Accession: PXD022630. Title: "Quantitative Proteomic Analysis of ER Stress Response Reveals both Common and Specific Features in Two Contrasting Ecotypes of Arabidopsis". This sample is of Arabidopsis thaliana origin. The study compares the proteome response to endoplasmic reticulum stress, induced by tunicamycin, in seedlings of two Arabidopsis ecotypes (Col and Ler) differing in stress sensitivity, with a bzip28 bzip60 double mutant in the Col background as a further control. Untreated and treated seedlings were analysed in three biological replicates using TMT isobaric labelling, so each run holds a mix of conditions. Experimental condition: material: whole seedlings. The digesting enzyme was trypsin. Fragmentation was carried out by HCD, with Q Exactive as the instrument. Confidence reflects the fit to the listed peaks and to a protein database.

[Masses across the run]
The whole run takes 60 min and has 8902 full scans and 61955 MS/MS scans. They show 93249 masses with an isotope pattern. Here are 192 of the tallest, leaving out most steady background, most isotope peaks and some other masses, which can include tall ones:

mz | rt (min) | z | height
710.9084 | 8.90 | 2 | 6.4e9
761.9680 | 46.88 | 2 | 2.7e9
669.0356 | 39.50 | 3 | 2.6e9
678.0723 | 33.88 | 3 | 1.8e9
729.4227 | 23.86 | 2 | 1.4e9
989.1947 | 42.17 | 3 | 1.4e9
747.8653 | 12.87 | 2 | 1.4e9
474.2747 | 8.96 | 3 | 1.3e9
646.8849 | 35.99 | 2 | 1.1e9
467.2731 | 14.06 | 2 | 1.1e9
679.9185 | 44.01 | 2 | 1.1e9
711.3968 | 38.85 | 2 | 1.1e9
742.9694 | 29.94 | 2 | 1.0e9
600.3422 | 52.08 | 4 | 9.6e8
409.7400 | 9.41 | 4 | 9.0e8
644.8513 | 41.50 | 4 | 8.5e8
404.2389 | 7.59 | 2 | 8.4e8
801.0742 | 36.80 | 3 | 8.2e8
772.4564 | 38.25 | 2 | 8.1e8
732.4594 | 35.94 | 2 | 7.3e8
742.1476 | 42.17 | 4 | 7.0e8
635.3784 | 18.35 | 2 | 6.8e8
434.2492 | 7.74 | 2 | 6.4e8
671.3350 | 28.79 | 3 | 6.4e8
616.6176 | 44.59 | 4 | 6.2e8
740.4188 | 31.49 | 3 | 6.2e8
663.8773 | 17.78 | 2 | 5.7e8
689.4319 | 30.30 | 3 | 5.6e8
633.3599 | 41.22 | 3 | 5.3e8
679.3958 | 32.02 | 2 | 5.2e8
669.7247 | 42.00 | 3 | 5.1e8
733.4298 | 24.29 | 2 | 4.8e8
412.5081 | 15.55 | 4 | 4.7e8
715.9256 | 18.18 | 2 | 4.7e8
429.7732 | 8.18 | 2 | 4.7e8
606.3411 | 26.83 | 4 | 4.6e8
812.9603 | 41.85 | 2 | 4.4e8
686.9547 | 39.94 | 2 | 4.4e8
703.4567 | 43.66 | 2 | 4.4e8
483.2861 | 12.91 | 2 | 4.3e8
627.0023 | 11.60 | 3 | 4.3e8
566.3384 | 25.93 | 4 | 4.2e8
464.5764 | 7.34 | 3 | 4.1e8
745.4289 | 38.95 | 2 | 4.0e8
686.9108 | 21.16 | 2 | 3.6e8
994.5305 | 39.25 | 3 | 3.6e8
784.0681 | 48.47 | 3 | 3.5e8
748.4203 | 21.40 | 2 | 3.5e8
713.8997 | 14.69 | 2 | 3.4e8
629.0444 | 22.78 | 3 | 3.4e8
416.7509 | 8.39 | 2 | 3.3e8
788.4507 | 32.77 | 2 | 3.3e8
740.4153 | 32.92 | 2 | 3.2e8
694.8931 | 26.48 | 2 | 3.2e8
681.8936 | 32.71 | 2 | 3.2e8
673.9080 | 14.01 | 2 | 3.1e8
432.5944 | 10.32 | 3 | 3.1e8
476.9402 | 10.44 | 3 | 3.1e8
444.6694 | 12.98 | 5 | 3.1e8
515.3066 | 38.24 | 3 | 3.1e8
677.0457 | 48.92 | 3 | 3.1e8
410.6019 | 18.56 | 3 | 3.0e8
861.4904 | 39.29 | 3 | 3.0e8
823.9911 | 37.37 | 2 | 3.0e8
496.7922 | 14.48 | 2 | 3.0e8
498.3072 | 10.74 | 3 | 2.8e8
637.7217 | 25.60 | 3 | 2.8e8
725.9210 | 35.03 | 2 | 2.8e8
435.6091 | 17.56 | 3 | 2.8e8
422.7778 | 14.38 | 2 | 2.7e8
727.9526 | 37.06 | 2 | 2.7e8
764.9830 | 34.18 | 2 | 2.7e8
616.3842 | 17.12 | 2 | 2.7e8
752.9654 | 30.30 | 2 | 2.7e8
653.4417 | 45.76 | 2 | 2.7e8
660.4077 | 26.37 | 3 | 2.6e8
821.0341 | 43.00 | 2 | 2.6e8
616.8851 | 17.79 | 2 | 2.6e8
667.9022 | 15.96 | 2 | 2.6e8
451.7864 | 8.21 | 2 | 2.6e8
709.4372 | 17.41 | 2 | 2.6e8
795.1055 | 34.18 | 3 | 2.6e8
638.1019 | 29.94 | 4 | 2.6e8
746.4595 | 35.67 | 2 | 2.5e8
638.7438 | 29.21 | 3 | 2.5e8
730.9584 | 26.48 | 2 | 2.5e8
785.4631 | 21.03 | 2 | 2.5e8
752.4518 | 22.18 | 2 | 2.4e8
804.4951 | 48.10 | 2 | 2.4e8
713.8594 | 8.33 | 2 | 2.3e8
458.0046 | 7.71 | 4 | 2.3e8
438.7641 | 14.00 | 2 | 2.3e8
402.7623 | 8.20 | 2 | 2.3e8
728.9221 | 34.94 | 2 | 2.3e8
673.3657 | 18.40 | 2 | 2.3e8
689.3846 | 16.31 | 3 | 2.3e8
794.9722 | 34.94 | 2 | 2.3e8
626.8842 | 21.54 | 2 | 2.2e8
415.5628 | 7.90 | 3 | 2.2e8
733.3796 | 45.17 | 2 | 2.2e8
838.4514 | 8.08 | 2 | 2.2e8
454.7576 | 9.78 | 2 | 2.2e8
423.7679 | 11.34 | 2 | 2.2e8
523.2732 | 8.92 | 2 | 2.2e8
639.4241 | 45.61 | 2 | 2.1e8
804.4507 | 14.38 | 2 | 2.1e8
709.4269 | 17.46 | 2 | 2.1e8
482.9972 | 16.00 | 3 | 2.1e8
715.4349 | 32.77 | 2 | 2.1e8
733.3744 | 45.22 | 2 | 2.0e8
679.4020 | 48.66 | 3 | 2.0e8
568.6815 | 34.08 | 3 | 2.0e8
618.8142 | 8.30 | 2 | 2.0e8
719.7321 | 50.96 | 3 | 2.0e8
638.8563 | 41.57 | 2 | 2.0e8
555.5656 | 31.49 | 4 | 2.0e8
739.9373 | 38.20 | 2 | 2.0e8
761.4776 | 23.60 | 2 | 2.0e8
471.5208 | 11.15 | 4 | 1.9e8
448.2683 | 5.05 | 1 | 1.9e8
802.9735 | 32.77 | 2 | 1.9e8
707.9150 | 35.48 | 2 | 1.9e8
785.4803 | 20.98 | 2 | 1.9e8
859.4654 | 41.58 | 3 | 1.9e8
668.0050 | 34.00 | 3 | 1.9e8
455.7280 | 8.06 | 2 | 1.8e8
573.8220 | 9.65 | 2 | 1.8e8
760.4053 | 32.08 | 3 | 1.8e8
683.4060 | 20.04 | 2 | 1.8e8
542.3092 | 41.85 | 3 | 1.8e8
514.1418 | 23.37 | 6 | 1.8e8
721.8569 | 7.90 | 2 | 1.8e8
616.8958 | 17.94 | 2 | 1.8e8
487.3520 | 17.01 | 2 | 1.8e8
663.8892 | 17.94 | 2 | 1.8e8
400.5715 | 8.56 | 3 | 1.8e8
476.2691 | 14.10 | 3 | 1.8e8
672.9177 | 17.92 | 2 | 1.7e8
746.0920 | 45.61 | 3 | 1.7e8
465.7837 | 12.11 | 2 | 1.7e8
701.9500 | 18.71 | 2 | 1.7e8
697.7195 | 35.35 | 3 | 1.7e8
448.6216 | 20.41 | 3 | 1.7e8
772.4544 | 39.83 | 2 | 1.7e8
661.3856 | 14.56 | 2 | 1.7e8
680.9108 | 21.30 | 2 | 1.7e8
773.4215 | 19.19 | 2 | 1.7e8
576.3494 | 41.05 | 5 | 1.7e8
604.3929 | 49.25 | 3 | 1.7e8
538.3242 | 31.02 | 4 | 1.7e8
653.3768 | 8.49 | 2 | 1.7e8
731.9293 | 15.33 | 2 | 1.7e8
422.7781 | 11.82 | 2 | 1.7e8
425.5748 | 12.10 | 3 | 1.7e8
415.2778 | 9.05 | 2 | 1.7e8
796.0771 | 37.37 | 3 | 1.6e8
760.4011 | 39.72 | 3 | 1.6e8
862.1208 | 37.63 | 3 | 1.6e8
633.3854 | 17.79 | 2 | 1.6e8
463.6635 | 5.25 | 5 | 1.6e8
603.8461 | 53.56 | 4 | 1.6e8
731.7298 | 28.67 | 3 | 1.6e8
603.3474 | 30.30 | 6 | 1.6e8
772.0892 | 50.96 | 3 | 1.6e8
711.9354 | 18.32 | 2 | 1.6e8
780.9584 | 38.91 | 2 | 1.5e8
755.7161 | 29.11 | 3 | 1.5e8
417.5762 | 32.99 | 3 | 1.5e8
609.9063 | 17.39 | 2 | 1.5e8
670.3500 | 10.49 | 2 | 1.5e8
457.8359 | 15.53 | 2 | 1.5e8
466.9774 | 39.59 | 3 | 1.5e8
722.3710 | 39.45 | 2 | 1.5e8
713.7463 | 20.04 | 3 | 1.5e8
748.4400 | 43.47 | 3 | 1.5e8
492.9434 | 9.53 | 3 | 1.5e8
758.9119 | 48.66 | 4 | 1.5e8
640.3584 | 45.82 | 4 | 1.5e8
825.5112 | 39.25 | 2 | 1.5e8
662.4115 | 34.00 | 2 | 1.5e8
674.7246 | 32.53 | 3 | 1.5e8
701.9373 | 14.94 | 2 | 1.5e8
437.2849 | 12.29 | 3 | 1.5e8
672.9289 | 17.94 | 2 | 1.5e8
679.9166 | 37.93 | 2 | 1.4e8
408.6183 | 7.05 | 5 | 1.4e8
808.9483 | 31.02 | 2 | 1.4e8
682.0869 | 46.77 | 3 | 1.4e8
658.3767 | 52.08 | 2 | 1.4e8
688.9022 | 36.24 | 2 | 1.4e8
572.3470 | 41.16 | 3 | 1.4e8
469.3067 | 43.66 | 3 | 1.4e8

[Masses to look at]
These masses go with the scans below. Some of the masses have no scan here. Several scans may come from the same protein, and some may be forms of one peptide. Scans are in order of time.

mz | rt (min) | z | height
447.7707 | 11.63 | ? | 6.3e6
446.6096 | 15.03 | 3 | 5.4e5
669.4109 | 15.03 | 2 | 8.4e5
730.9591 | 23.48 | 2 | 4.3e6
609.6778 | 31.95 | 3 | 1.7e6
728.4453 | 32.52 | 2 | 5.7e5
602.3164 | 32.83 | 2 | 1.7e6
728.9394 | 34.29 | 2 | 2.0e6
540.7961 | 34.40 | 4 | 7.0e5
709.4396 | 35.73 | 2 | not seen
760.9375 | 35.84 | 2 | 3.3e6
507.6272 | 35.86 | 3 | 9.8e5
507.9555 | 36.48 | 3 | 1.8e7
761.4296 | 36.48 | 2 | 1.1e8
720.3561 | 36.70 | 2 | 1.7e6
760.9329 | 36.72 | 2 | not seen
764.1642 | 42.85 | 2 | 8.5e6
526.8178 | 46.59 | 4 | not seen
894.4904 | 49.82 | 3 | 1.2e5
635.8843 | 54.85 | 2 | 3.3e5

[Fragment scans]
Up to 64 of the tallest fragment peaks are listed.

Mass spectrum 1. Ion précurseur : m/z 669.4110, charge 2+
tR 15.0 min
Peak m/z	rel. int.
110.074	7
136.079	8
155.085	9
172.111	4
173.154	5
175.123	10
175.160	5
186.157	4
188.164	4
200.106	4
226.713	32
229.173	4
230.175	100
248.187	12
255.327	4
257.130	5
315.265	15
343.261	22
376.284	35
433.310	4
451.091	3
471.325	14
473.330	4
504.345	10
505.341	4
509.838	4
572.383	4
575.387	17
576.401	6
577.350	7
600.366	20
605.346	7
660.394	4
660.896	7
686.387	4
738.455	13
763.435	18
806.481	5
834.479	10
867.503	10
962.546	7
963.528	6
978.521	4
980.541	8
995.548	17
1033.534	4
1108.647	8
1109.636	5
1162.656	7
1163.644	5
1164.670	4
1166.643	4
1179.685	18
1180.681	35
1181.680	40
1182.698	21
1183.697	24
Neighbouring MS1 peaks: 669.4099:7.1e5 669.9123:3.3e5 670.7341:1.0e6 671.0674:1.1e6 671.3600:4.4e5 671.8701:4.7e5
What each peak is: 136.08 (immonium Y), 230.18 (whole tag), 315.27 (a1), 343.26 (b1), 376.28 (y1), 471.33 (b2), 504.35 (y2), 505.34 (y2 13C), 572.38 (a3), 575.39 (y3), 600.37 (b3), 660.39 (precursor-H2O 2+), 660.90 (precursor-NH3 2+), 738.46 (y4), 763.44 (b4), 806.48 (a5), 834.48 (b5), 867.50 (y5), 962.55 (b6), 978.52 (y6-NH3), 995.55 (y6)
Peptide: (tmt)-LQEYAQK(tmt)
Estimated confidence: high, 99%
Protein: Double-stranded RNA-binding protein 1 (DRB1, O04492)

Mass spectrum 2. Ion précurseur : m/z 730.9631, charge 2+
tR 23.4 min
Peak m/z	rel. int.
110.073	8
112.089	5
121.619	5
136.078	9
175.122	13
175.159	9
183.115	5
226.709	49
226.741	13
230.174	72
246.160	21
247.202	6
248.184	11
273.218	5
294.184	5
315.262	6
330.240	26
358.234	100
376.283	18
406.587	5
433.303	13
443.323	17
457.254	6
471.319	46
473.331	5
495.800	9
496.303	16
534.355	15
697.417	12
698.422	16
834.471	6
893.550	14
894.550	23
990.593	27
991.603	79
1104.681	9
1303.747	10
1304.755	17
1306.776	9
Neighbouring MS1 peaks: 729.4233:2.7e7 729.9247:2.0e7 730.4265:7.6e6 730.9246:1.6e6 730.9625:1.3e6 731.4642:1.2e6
What each peak is: 136.08 (immonium Y), 230.17 (whole tag), 294.18 (internal-PPV), 330.24 (a1), 358.23 (b1), 376.28 (y1), 433.30 (y2), 443.32 (a2), 457.25 (internal-PPVY), 471.32 (b2), 495.80 (y7 2+), 534.36 (y3), 697.42 (y4), 893.55 (y6), 990.59 (y7)
Peptide: (tmt)-QLPPVYTGK(tmt)
Estimated confidence: high, 99%
Protein: Glutamate--tRNA ligase, chloroplastic/mitochondrial (OVA3, Q9FEA2)

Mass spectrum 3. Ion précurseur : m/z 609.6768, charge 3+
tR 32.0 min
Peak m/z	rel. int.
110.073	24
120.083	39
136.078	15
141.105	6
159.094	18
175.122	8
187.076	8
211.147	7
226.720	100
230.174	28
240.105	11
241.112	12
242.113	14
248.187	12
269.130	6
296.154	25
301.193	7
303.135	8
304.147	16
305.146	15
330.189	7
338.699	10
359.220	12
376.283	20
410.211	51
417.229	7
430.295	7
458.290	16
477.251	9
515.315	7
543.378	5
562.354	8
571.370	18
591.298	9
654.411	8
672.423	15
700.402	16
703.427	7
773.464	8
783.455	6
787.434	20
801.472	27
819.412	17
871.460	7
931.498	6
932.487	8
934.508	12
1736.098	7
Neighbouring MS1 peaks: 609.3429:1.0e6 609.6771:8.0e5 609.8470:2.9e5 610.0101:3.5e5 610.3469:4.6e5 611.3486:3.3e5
What each peak is: no ion series assigned
Peptide: no peptide assigned

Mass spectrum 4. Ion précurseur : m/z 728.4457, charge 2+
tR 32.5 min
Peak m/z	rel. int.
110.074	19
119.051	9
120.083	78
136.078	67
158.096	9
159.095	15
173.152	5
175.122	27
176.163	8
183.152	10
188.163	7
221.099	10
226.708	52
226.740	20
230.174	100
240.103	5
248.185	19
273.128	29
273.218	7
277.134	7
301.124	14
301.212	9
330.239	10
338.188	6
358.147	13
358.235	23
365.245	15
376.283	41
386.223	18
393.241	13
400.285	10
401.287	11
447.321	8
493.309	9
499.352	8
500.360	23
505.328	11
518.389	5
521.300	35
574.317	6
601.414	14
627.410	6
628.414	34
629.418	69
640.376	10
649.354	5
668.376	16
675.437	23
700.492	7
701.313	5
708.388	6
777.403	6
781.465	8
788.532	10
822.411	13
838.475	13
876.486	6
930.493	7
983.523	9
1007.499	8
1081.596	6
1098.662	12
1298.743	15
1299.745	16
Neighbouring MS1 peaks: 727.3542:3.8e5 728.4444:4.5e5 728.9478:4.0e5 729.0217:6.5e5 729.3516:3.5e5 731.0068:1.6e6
What each peak is: 120.08 (immonium F), 136.08 (immonium Y), 230.17 (whole tag), 330.24 (a1), 358.24 (b1), 376.28 (y1), 493.31 (a2), 505.33 (y2), 521.30 (b2), 640.38 (a3), 668.38 (b3), 675.44 (y4), 781.47 (b4), 788.53 (y5), 838.48 (b5), 1098.66 (y7)
Peptide: (tmt)-QYFLGLEK(tmt)
Estimated confidence: high, 99%
Protein: Photosystem I chlorophyll a/b-binding protein 3-1, chloroplastic (LHCA3, Q9SY97)

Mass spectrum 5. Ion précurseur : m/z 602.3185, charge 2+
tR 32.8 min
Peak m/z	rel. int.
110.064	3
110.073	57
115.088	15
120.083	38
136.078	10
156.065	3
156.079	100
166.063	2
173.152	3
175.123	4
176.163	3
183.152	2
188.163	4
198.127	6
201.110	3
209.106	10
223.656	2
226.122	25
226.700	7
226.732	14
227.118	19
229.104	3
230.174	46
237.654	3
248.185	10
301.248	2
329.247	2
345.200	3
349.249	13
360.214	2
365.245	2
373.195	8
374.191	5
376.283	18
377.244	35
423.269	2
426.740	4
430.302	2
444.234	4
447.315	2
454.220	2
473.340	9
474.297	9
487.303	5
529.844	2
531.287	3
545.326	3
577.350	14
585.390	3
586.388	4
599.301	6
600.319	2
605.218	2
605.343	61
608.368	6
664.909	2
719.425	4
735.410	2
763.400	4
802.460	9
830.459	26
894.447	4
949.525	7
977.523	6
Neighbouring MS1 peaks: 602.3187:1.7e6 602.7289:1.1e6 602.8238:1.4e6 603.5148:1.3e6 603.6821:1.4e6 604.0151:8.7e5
What each peak is: 110.07 (immonium H), 120.08 (immonium F), 156.08 (y1), 198.13 (internal-PQ-CO), 201.11 (internal-PM-CO), 209.11 (y2-H2O), 226.12 (internal-PQ), 227.12 (y2), 229.10 (internal-PM), 230.17 (whole tag), 349.25 (a1), 373.20 (internal-PQF), 374.19 (y3), 377.24 (b1), 444.23 (internal-PQFA), 454.22 (internal-PMPQ), 474.30 (b2), 577.35 (a3), 599.30 (y5), 605.34 (b3), 802.46 (a5), 830.46 (b5), 949.53 (a6), 977.52 (b6)
Peptide: (tmt)-FPMPQFAH
Estimated confidence: high, 99%
Protein: Glutamate--tRNA ligase, chloroplastic/mitochondrial (OVA3, Q9FEA2)

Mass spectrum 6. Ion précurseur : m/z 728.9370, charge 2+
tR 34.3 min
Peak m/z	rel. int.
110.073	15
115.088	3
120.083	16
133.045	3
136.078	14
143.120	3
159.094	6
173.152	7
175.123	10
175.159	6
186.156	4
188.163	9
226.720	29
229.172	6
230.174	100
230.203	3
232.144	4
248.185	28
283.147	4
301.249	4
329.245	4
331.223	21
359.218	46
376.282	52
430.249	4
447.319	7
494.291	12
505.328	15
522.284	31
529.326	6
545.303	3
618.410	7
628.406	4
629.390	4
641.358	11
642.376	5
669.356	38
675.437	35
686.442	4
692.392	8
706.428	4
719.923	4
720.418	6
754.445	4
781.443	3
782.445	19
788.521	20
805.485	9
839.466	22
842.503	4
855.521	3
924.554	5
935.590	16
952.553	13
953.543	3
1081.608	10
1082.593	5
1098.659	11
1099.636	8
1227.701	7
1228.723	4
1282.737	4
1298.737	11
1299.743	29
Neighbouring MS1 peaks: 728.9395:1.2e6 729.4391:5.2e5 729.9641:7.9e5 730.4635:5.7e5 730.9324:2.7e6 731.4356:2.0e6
Against scan 4, this peptide measures about 0.98 Da heavier. Shared peaks include scan 4's y1, y2, y4, y5 and y7. Moved by the same mass: scan 4's b1 to 359.22, b2 to 522.28, b3 to 669.36, b4 to 782.45, b5 to 839.47.
What each peak is: 120.08 (immonium F), 136.08 (immonium Y), 230.17 (whole tag), 331.22 (a1), 359.22 (b1), 376.28 (y1), 494.29 (a2), 505.33 (y2), 522.28 (b2), 618.41 (y3), 641.36 (a3), 669.36 (b3), 675.44 (y4), 719.92 (precursor-H2O 2+), 720.42 (precursor-NH3 2+), 754.45 (a4), 782.45 (b4), 788.52 (y5), 839.47 (b5), 924.55 (a6), 935.59 (y6), 952.55 (b6), 953.54 (b6 13C), 1081.61 (b7), 1082.59 (b7 13C), 1098.66 (y7)
Peptide: (tmt)-Q(deam)YFLGLEK(tmt)
Estimated confidence: high, 99%
Protein: Photosystem I chlorophyll a/b-binding protein 3-1, chloroplastic (LHCA3, Q9SY97)

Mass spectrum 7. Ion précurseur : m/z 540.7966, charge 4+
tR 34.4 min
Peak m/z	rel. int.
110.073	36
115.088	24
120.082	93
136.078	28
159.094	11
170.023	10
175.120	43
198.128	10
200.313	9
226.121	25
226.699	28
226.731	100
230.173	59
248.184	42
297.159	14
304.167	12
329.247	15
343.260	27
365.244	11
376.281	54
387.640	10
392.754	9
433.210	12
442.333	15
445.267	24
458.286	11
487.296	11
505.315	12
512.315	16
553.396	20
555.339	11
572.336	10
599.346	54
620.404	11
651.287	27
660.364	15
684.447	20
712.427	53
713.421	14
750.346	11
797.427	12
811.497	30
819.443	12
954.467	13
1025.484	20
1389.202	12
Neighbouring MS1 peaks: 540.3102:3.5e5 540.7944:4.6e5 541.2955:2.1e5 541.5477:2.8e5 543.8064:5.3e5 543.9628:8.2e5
What each peak is: 120.08 (immonium F), 175.12 (y1), 230.17 (whole tag), 297.16 (internal-PQA), 304.17 (y2), 433.21 (y3), 445.27 (b3), 599.35 (b5), 651.29 (y5), 712.43 (b6), 713.42 (b6 13C), 750.35 (y6), 811.50 (b7), 954.47 (y8), 1025.48 (y9)
Peptide: (tmt)-AGSPGIVVPQAGFVSMEER
Estimated confidence: high, 99%
Protein: Glutamate--tRNA ligase, chloroplastic/mitochondrial (OVA3, Q9FEA2)

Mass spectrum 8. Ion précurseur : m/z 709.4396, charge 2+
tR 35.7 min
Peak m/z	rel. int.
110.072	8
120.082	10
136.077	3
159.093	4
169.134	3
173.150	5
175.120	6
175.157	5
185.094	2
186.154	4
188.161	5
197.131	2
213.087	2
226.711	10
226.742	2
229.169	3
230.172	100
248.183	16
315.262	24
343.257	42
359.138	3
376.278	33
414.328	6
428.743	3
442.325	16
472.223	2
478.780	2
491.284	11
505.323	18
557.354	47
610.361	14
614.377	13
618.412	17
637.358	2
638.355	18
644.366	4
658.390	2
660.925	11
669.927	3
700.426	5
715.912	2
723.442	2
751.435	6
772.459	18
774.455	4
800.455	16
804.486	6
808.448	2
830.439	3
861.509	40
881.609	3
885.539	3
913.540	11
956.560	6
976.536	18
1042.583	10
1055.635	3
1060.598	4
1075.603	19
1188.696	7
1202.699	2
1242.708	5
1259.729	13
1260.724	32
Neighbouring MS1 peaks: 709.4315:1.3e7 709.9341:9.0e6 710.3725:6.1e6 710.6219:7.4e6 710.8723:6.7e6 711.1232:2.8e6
What each peak is: 159.09 (immonium W), 230.17 (whole tag), 315.26 (a1), 343.26 (b1), 359.14 (internal-DGW), 376.28 (y1), 414.33 (a2), 442.33 (b2), 472.22 (internal-DGWL), 505.32 (y2), 557.35 (b3), 614.38 (b4), 618.41 (y3), 700.43 (precursor-H2O 2+), 772.46 (a5), 800.46 (b5), 804.49 (y4), 861.51 (y5), 885.54 (a6), 913.54 (b6), 976.54 (y6), 1042.58 (b7), 1075.60 (y7)
Peptide: (tmt)-LVDGWLEK(tmt)
Estimated confidence: high, 99%
Protein: AT3g04650/F7O18_13 (At3g04650, Q9SR09)

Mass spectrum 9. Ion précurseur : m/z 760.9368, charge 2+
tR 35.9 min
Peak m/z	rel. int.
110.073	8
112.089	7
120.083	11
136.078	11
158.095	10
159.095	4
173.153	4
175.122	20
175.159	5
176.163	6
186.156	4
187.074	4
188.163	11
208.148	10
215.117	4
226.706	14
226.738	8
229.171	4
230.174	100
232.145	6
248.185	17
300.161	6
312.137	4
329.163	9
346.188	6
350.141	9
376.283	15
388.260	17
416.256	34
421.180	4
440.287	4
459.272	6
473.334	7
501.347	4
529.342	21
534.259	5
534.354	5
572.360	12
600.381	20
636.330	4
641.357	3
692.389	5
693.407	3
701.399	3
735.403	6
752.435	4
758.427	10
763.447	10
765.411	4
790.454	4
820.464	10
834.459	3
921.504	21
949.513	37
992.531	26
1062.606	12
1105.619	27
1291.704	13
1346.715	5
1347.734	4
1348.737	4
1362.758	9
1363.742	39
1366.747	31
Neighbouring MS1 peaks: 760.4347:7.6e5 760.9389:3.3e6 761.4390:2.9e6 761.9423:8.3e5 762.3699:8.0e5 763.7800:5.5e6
What each peak is: 112.09 (immonium R-NH3), 136.08 (immonium Y), 158.10 (y1-NH3), 159.10 (immonium W), 175.12 (y1), 187.07 (internal-GE), 215.12 (y2-NH3), 230.17 (whole tag), 232.15 (y2), 300.16 (internal-GEI), 329.16 (y3-NH3), 346.19 (y3), 350.14 (internal-YGE), 388.26 (a1), 416.26 (b1), 421.18 (internal-AYGE), 459.27 (y4), 501.35 (a2), 529.34 (b2), 572.36 (y5), 600.38 (b3), 701.40 (y6), 758.43 (y7), 763.45 (b4), 820.46 (b5), 921.50 (y8), 949.51 (b6), 992.53 (y9), 1062.61 (b7), 1105.62 (y10)
Peptide: (tmt)-WLAYGEIINGR
Estimated confidence: high, 99%
Protein: Photosystem I chlorophyll a/b-binding protein 3-1, chloroplastic (LHCA3, Q9SY97)
Likely interfering peptide: (tmt)-SDGFVVQTGDPEGPAEGFIDPSTEK(tmt) [z=4] - 376.28 (y1), 636.33 (b4), 693.41 (y4), 735.40 (b5), 790.45 (y5), 834.46 (b6)

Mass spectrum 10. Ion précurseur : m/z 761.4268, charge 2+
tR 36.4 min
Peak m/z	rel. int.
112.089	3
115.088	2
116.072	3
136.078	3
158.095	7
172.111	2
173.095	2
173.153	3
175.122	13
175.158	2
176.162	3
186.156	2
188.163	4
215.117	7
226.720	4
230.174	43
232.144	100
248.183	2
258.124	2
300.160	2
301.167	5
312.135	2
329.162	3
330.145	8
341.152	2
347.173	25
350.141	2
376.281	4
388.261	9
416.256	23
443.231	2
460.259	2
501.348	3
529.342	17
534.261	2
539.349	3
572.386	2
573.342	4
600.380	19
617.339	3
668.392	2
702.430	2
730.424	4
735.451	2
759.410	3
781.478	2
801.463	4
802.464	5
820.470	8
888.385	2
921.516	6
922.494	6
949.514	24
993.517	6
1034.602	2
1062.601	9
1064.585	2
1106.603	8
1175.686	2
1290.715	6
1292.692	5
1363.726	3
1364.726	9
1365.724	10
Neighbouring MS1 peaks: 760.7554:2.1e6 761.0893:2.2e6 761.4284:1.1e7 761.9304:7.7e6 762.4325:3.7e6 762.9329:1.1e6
Compared with scan 9, the neutral mass is about 0.98 Da heavier. Shared peaks include scan 9's b1, b2, b3, b5, b6, b7, y1 and y2. Shifted by that mass: scan 9's y3 to 347.17, y4 to 460.26, y5 to 573.34, y7 to 759.41, y9 to 993.52.
What each peak is: 112.09 (immonium R-NH3), 136.08 (immonium Y), 158.10 (y1-NH3), 175.12 (y1), 215.12 (y2-NH3), 230.17 (whole tag), 232.14 (y2), 300.16 (internal-GEI), 329.16 (y3-H2O), 330.15 (y3-NH3), 347.17 (y3), 350.14 (internal-YGE), 388.26 (a1), 416.26 (b1), 443.23 (y4-NH3), 460.26 (y4), 501.35 (a2), 529.34 (b2), 572.39 (a3), 573.34 (y5), 600.38 (b3), 759.41 (y7), 802.46 (b5-H2O), 820.47 (b5), 921.52 (a6), 949.51 (b6), 993.52 (y9), 1034.60 (a7), 1062.60 (b7), 1106.60 (y10), 1175.69 (b8), 1290.72 (b9)
Peptide: (tmt)-WLAYGEIIN(deam)GR
Estimated confidence: high, 99%
Protein: Photosystem I chlorophyll a/b-binding protein 3-1, chloroplastic (LHCA3, Q9SY97)

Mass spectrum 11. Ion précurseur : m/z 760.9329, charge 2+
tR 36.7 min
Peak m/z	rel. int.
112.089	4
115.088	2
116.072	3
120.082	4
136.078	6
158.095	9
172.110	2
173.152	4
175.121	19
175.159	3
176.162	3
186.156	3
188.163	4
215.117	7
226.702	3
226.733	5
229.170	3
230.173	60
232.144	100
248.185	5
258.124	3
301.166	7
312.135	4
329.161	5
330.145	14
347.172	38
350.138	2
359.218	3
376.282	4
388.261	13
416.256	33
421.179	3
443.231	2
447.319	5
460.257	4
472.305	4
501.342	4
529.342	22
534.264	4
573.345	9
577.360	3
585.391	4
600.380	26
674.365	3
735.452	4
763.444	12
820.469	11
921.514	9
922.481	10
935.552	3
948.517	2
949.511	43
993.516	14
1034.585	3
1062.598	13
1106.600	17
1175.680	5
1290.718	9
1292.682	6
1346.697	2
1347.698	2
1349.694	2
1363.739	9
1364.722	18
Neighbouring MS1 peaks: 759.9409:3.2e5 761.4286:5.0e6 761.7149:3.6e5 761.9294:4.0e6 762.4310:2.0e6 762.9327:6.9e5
Same precursor as scan 9. Recurring here: scan 9's b2, b3, b4, b5, b6, b7, y1 and y2.
What each peak is: 112.09 (immonium R-NH3), 136.08 (immonium Y), 158.10 (y1-NH3), 175.12 (y1), 215.12 (y2-NH3), 230.17 (whole tag), 232.14 (y2), 329.16 (y3-NH3), 350.14 (internal-YGE), 388.26 (a1), 416.26 (b1), 421.18 (internal-AYGE), 501.34 (a2), 529.34 (b2), 600.38 (b3), 735.45 (a4), 763.44 (b4), 820.47 (b5), 921.51 (a6), 949.51 (b6), 1062.60 (b7), 1175.68 (b8)
Peptide: (tmt)-WLAYGEIINGR
Estimated confidence: high, 99%
Protein: Photosystem I chlorophyll a/b-binding protein 3-1, chloroplastic (LHCA3, Q9SY97)

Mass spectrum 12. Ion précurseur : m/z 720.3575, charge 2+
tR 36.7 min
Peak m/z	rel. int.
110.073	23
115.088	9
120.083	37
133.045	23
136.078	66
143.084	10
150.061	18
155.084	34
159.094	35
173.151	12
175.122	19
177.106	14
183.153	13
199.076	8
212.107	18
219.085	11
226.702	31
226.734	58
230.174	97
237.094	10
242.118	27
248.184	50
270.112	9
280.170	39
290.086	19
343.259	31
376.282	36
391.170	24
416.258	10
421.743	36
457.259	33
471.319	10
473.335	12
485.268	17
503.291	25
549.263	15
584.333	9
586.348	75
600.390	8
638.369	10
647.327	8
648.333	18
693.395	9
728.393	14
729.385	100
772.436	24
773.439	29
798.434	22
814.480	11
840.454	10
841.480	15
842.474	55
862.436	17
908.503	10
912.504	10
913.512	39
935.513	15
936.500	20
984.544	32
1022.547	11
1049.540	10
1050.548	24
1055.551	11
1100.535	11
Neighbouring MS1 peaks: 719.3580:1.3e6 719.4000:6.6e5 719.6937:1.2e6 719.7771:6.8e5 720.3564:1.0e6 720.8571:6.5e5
What each peak is: 136.08 (immonium Y), 150.06 (y1), 159.09 (immonium W), 219.09 (y2-H2O), 230.17 (whole tag), 237.09 (y2), 242.12 (internal-PGS), 343.26 (b1), 391.17 (y4), 471.32 (b2), 586.35 (b3), 772.44 (b4), 1049.54 (b6)
Peptide: (tmt)-LQDWYNPGSM
Estimated confidence: high, 99%
Protein: Photosystem I chlorophyll a/b-binding protein 3-1, chloroplastic (LHCA3, Q9SY97)

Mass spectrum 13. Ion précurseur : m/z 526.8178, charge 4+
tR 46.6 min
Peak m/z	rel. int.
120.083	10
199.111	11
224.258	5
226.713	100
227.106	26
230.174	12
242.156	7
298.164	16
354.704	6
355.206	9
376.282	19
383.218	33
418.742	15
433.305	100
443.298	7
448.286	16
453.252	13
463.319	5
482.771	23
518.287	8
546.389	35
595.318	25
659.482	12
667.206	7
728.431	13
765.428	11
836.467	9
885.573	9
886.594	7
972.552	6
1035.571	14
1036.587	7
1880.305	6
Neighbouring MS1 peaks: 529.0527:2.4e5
What each peak is: 120.08 (immonium F), 199.11 (internal-PE-CO), 227.11 (internal-PE), 230.17 (whole tag), 242.16 (internal-LGA), 376.28 (y1), 433.31 (y2), 443.30 (y6 2+), 448.29 (b2), 546.39 (y3), 595.32 (b3), 659.48 (y4), 765.43 (b5), 836.47 (b6), 885.57 (y6), 1035.57 (b9), 1036.59 (b9 13C)
Peptide: (tmt)-FAM(ox)LGAAGAIAPEILGK(tmt)
Estimated confidence: high, 99%
Protein: Photosystem I chlorophyll a/b-binding protein 3-1, chloroplastic (LHCA3, Q9SY97)

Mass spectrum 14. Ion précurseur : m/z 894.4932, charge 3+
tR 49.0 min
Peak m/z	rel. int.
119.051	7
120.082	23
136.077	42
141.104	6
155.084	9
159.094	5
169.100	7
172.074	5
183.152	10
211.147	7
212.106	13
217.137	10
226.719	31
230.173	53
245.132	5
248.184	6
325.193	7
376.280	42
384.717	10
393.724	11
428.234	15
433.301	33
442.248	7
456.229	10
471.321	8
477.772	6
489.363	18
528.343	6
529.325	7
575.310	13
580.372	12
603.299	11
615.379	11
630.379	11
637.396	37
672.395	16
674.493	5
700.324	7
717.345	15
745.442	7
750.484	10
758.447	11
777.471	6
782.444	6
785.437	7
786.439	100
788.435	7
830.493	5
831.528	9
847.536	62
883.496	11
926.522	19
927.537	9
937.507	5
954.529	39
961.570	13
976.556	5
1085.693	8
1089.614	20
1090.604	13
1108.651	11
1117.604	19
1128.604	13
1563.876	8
What each peak is: 120.08 (immonium F), 136.08 (immonium Y), 141.10 (internal-PA-CO), 155.08 (internal-PG), 169.10 (internal-PA), 172.07 (internal-GN), 183.15 (internal-PL-CO), 211.15 (internal-PL), 212.11 (internal-NP), 217.14 (internal-PF-CO), 230.17 (whole tag), 245.13 (internal-PF), 325.19 (internal-NPL), 376.28 (y1), 433.30 (y2), 456.23 (internal-PGGPF), 471.32 (b3), 528.34 (b4), 580.37 (y3), 603.30 (internal-PFFNP), 615.38 (b5), 637.40 (y4), 672.40 (b6), 750.48 (y5), 758.45 (a7), 782.44 (y13 2+), 786.44 (b7), 830.49 (y6-NH3), 847.54 (y6), 883.50 (b8), 937.51 (b9-NH3), 954.53 (b9), 961.57 (y7), 1089.61 (a10), 1090.60 (a10 13C), 1108.65 (y8), 1117.60 (b10), 1563.88 (y13)
Peptide: (tmt)-GLAGSGNPAYPGGPFFNPLGFGK(tmt) via the M+1 peak
Estimated confidence: high, 99%
Protein: Photosystem I chlorophyll a/b-binding protein 3-1, chloroplastic (LHCA3, Q9SY97)

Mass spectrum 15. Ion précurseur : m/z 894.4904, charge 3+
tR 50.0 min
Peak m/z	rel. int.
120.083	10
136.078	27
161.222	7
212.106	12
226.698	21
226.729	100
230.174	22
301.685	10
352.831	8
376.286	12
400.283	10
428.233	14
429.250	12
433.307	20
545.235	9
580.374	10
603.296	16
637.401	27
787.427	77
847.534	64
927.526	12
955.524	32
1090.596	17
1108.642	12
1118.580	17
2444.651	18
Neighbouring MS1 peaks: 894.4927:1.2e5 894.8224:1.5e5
What each peak is: 120.08 (immonium F), 136.08 (immonium Y), 212.11 (internal-NP), 230.17 (whole tag), 376.29 (y1), 400.28 (b2), 433.31 (y2), 580.37 (y3), 603.30 (internal-PFFNP), 637.40 (y4), 787.43 (b7), 847.53 (y6), 927.53 (a9), 955.52 (b9), 1090.60 (a10), 1108.64 (y8), 1118.58 (b10)
Peptide: (tmt)-GLAGSGN(deam)PAYPGGPFFNPLGFGK(tmt)
Estimated confidence: fairly high, 85%
Lower-ranked matches: other, very low, 15%
Protein: Photosystem I chlorophyll a/b-binding protein 3-1, chloroplastic (LHCA3, Q9SY97)

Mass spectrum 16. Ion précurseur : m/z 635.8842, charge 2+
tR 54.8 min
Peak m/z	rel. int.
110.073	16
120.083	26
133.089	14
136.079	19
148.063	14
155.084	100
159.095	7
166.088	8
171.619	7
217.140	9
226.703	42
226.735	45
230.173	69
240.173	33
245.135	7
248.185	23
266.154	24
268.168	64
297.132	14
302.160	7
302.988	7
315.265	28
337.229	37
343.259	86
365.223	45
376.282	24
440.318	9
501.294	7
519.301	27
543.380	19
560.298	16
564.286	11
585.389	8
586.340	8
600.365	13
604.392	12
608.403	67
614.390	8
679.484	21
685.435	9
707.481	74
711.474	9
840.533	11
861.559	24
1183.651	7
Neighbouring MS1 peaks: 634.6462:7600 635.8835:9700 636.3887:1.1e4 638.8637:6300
What each peak is: no ion series assigned
Peptide: unknown

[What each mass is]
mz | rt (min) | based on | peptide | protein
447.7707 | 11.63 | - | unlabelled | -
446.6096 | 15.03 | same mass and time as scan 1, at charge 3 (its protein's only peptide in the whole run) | (tmt)-LQEYAQK(tmt) | DRB1 (rests on one peptide)
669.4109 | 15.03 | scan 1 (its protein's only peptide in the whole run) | (tmt)-LQEYAQK(tmt) | DRB1 (rests on one peptide)
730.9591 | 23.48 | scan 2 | (tmt)-QLPPVYTGK(tmt) | OVA3
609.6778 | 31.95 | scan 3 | unlabelled | -
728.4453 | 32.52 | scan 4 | (tmt)-QYFLGLEK(tmt) | LHCA3
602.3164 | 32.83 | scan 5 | (tmt)-FPMPQFAH | OVA3
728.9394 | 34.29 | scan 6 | (tmt)-Q(deam)YFLGLEK(tmt) | LHCA3
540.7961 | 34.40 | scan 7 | (tmt)-AGSPGIVVPQAGFVSMEER | OVA3
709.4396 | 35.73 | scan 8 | (tmt)-LVDGWLEK(tmt) | AT3g04650/F7O18_13 (Q9SR09)
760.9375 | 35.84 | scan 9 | (tmt)-WLAYGEIINGR | LHCA3
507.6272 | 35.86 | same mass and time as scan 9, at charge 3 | (tmt)-WLAYGEIINGR | LHCA3
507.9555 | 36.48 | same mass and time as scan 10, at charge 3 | (tmt)-WLAYGEIIN(deam)GR | LHCA3
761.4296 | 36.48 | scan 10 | (tmt)-WLAYGEIIN(deam)GR | LHCA3
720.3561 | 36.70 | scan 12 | (tmt)-LQDWYNPGSM | LHCA3
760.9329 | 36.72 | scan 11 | (tmt)-WLAYGEIINGR | LHCA3
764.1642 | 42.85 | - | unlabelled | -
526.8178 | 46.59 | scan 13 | (tmt)-FAM(ox)LGAAGAIAPEILGK(tmt) | LHCA3
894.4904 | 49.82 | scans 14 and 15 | (tmt)-GLAGSGNPAYPGGPFFNPLGFGK(tmt) via the M+1 peak | LHCA3
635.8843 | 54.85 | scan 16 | unlabelled | -

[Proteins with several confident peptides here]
- Scans 2, 5 and 7: 3 peptides of Glutamate--tRNA ligase, chloroplastic/mitochondrial (OVA3, Q9FEA2). These scans cover residues 175-183, 283-290 and 524-542 of its 570 residues.
- Scans 4, 6, 9, 10, 11, 12, 13, 14 and 15: 5 peptides of Photosystem I chlorophyll a/b-binding protein 3-1, chloroplastic (LHCA3, Q9SY97). These scans cover residues 95-122, 171-180 and 183-213 of its 273 residues.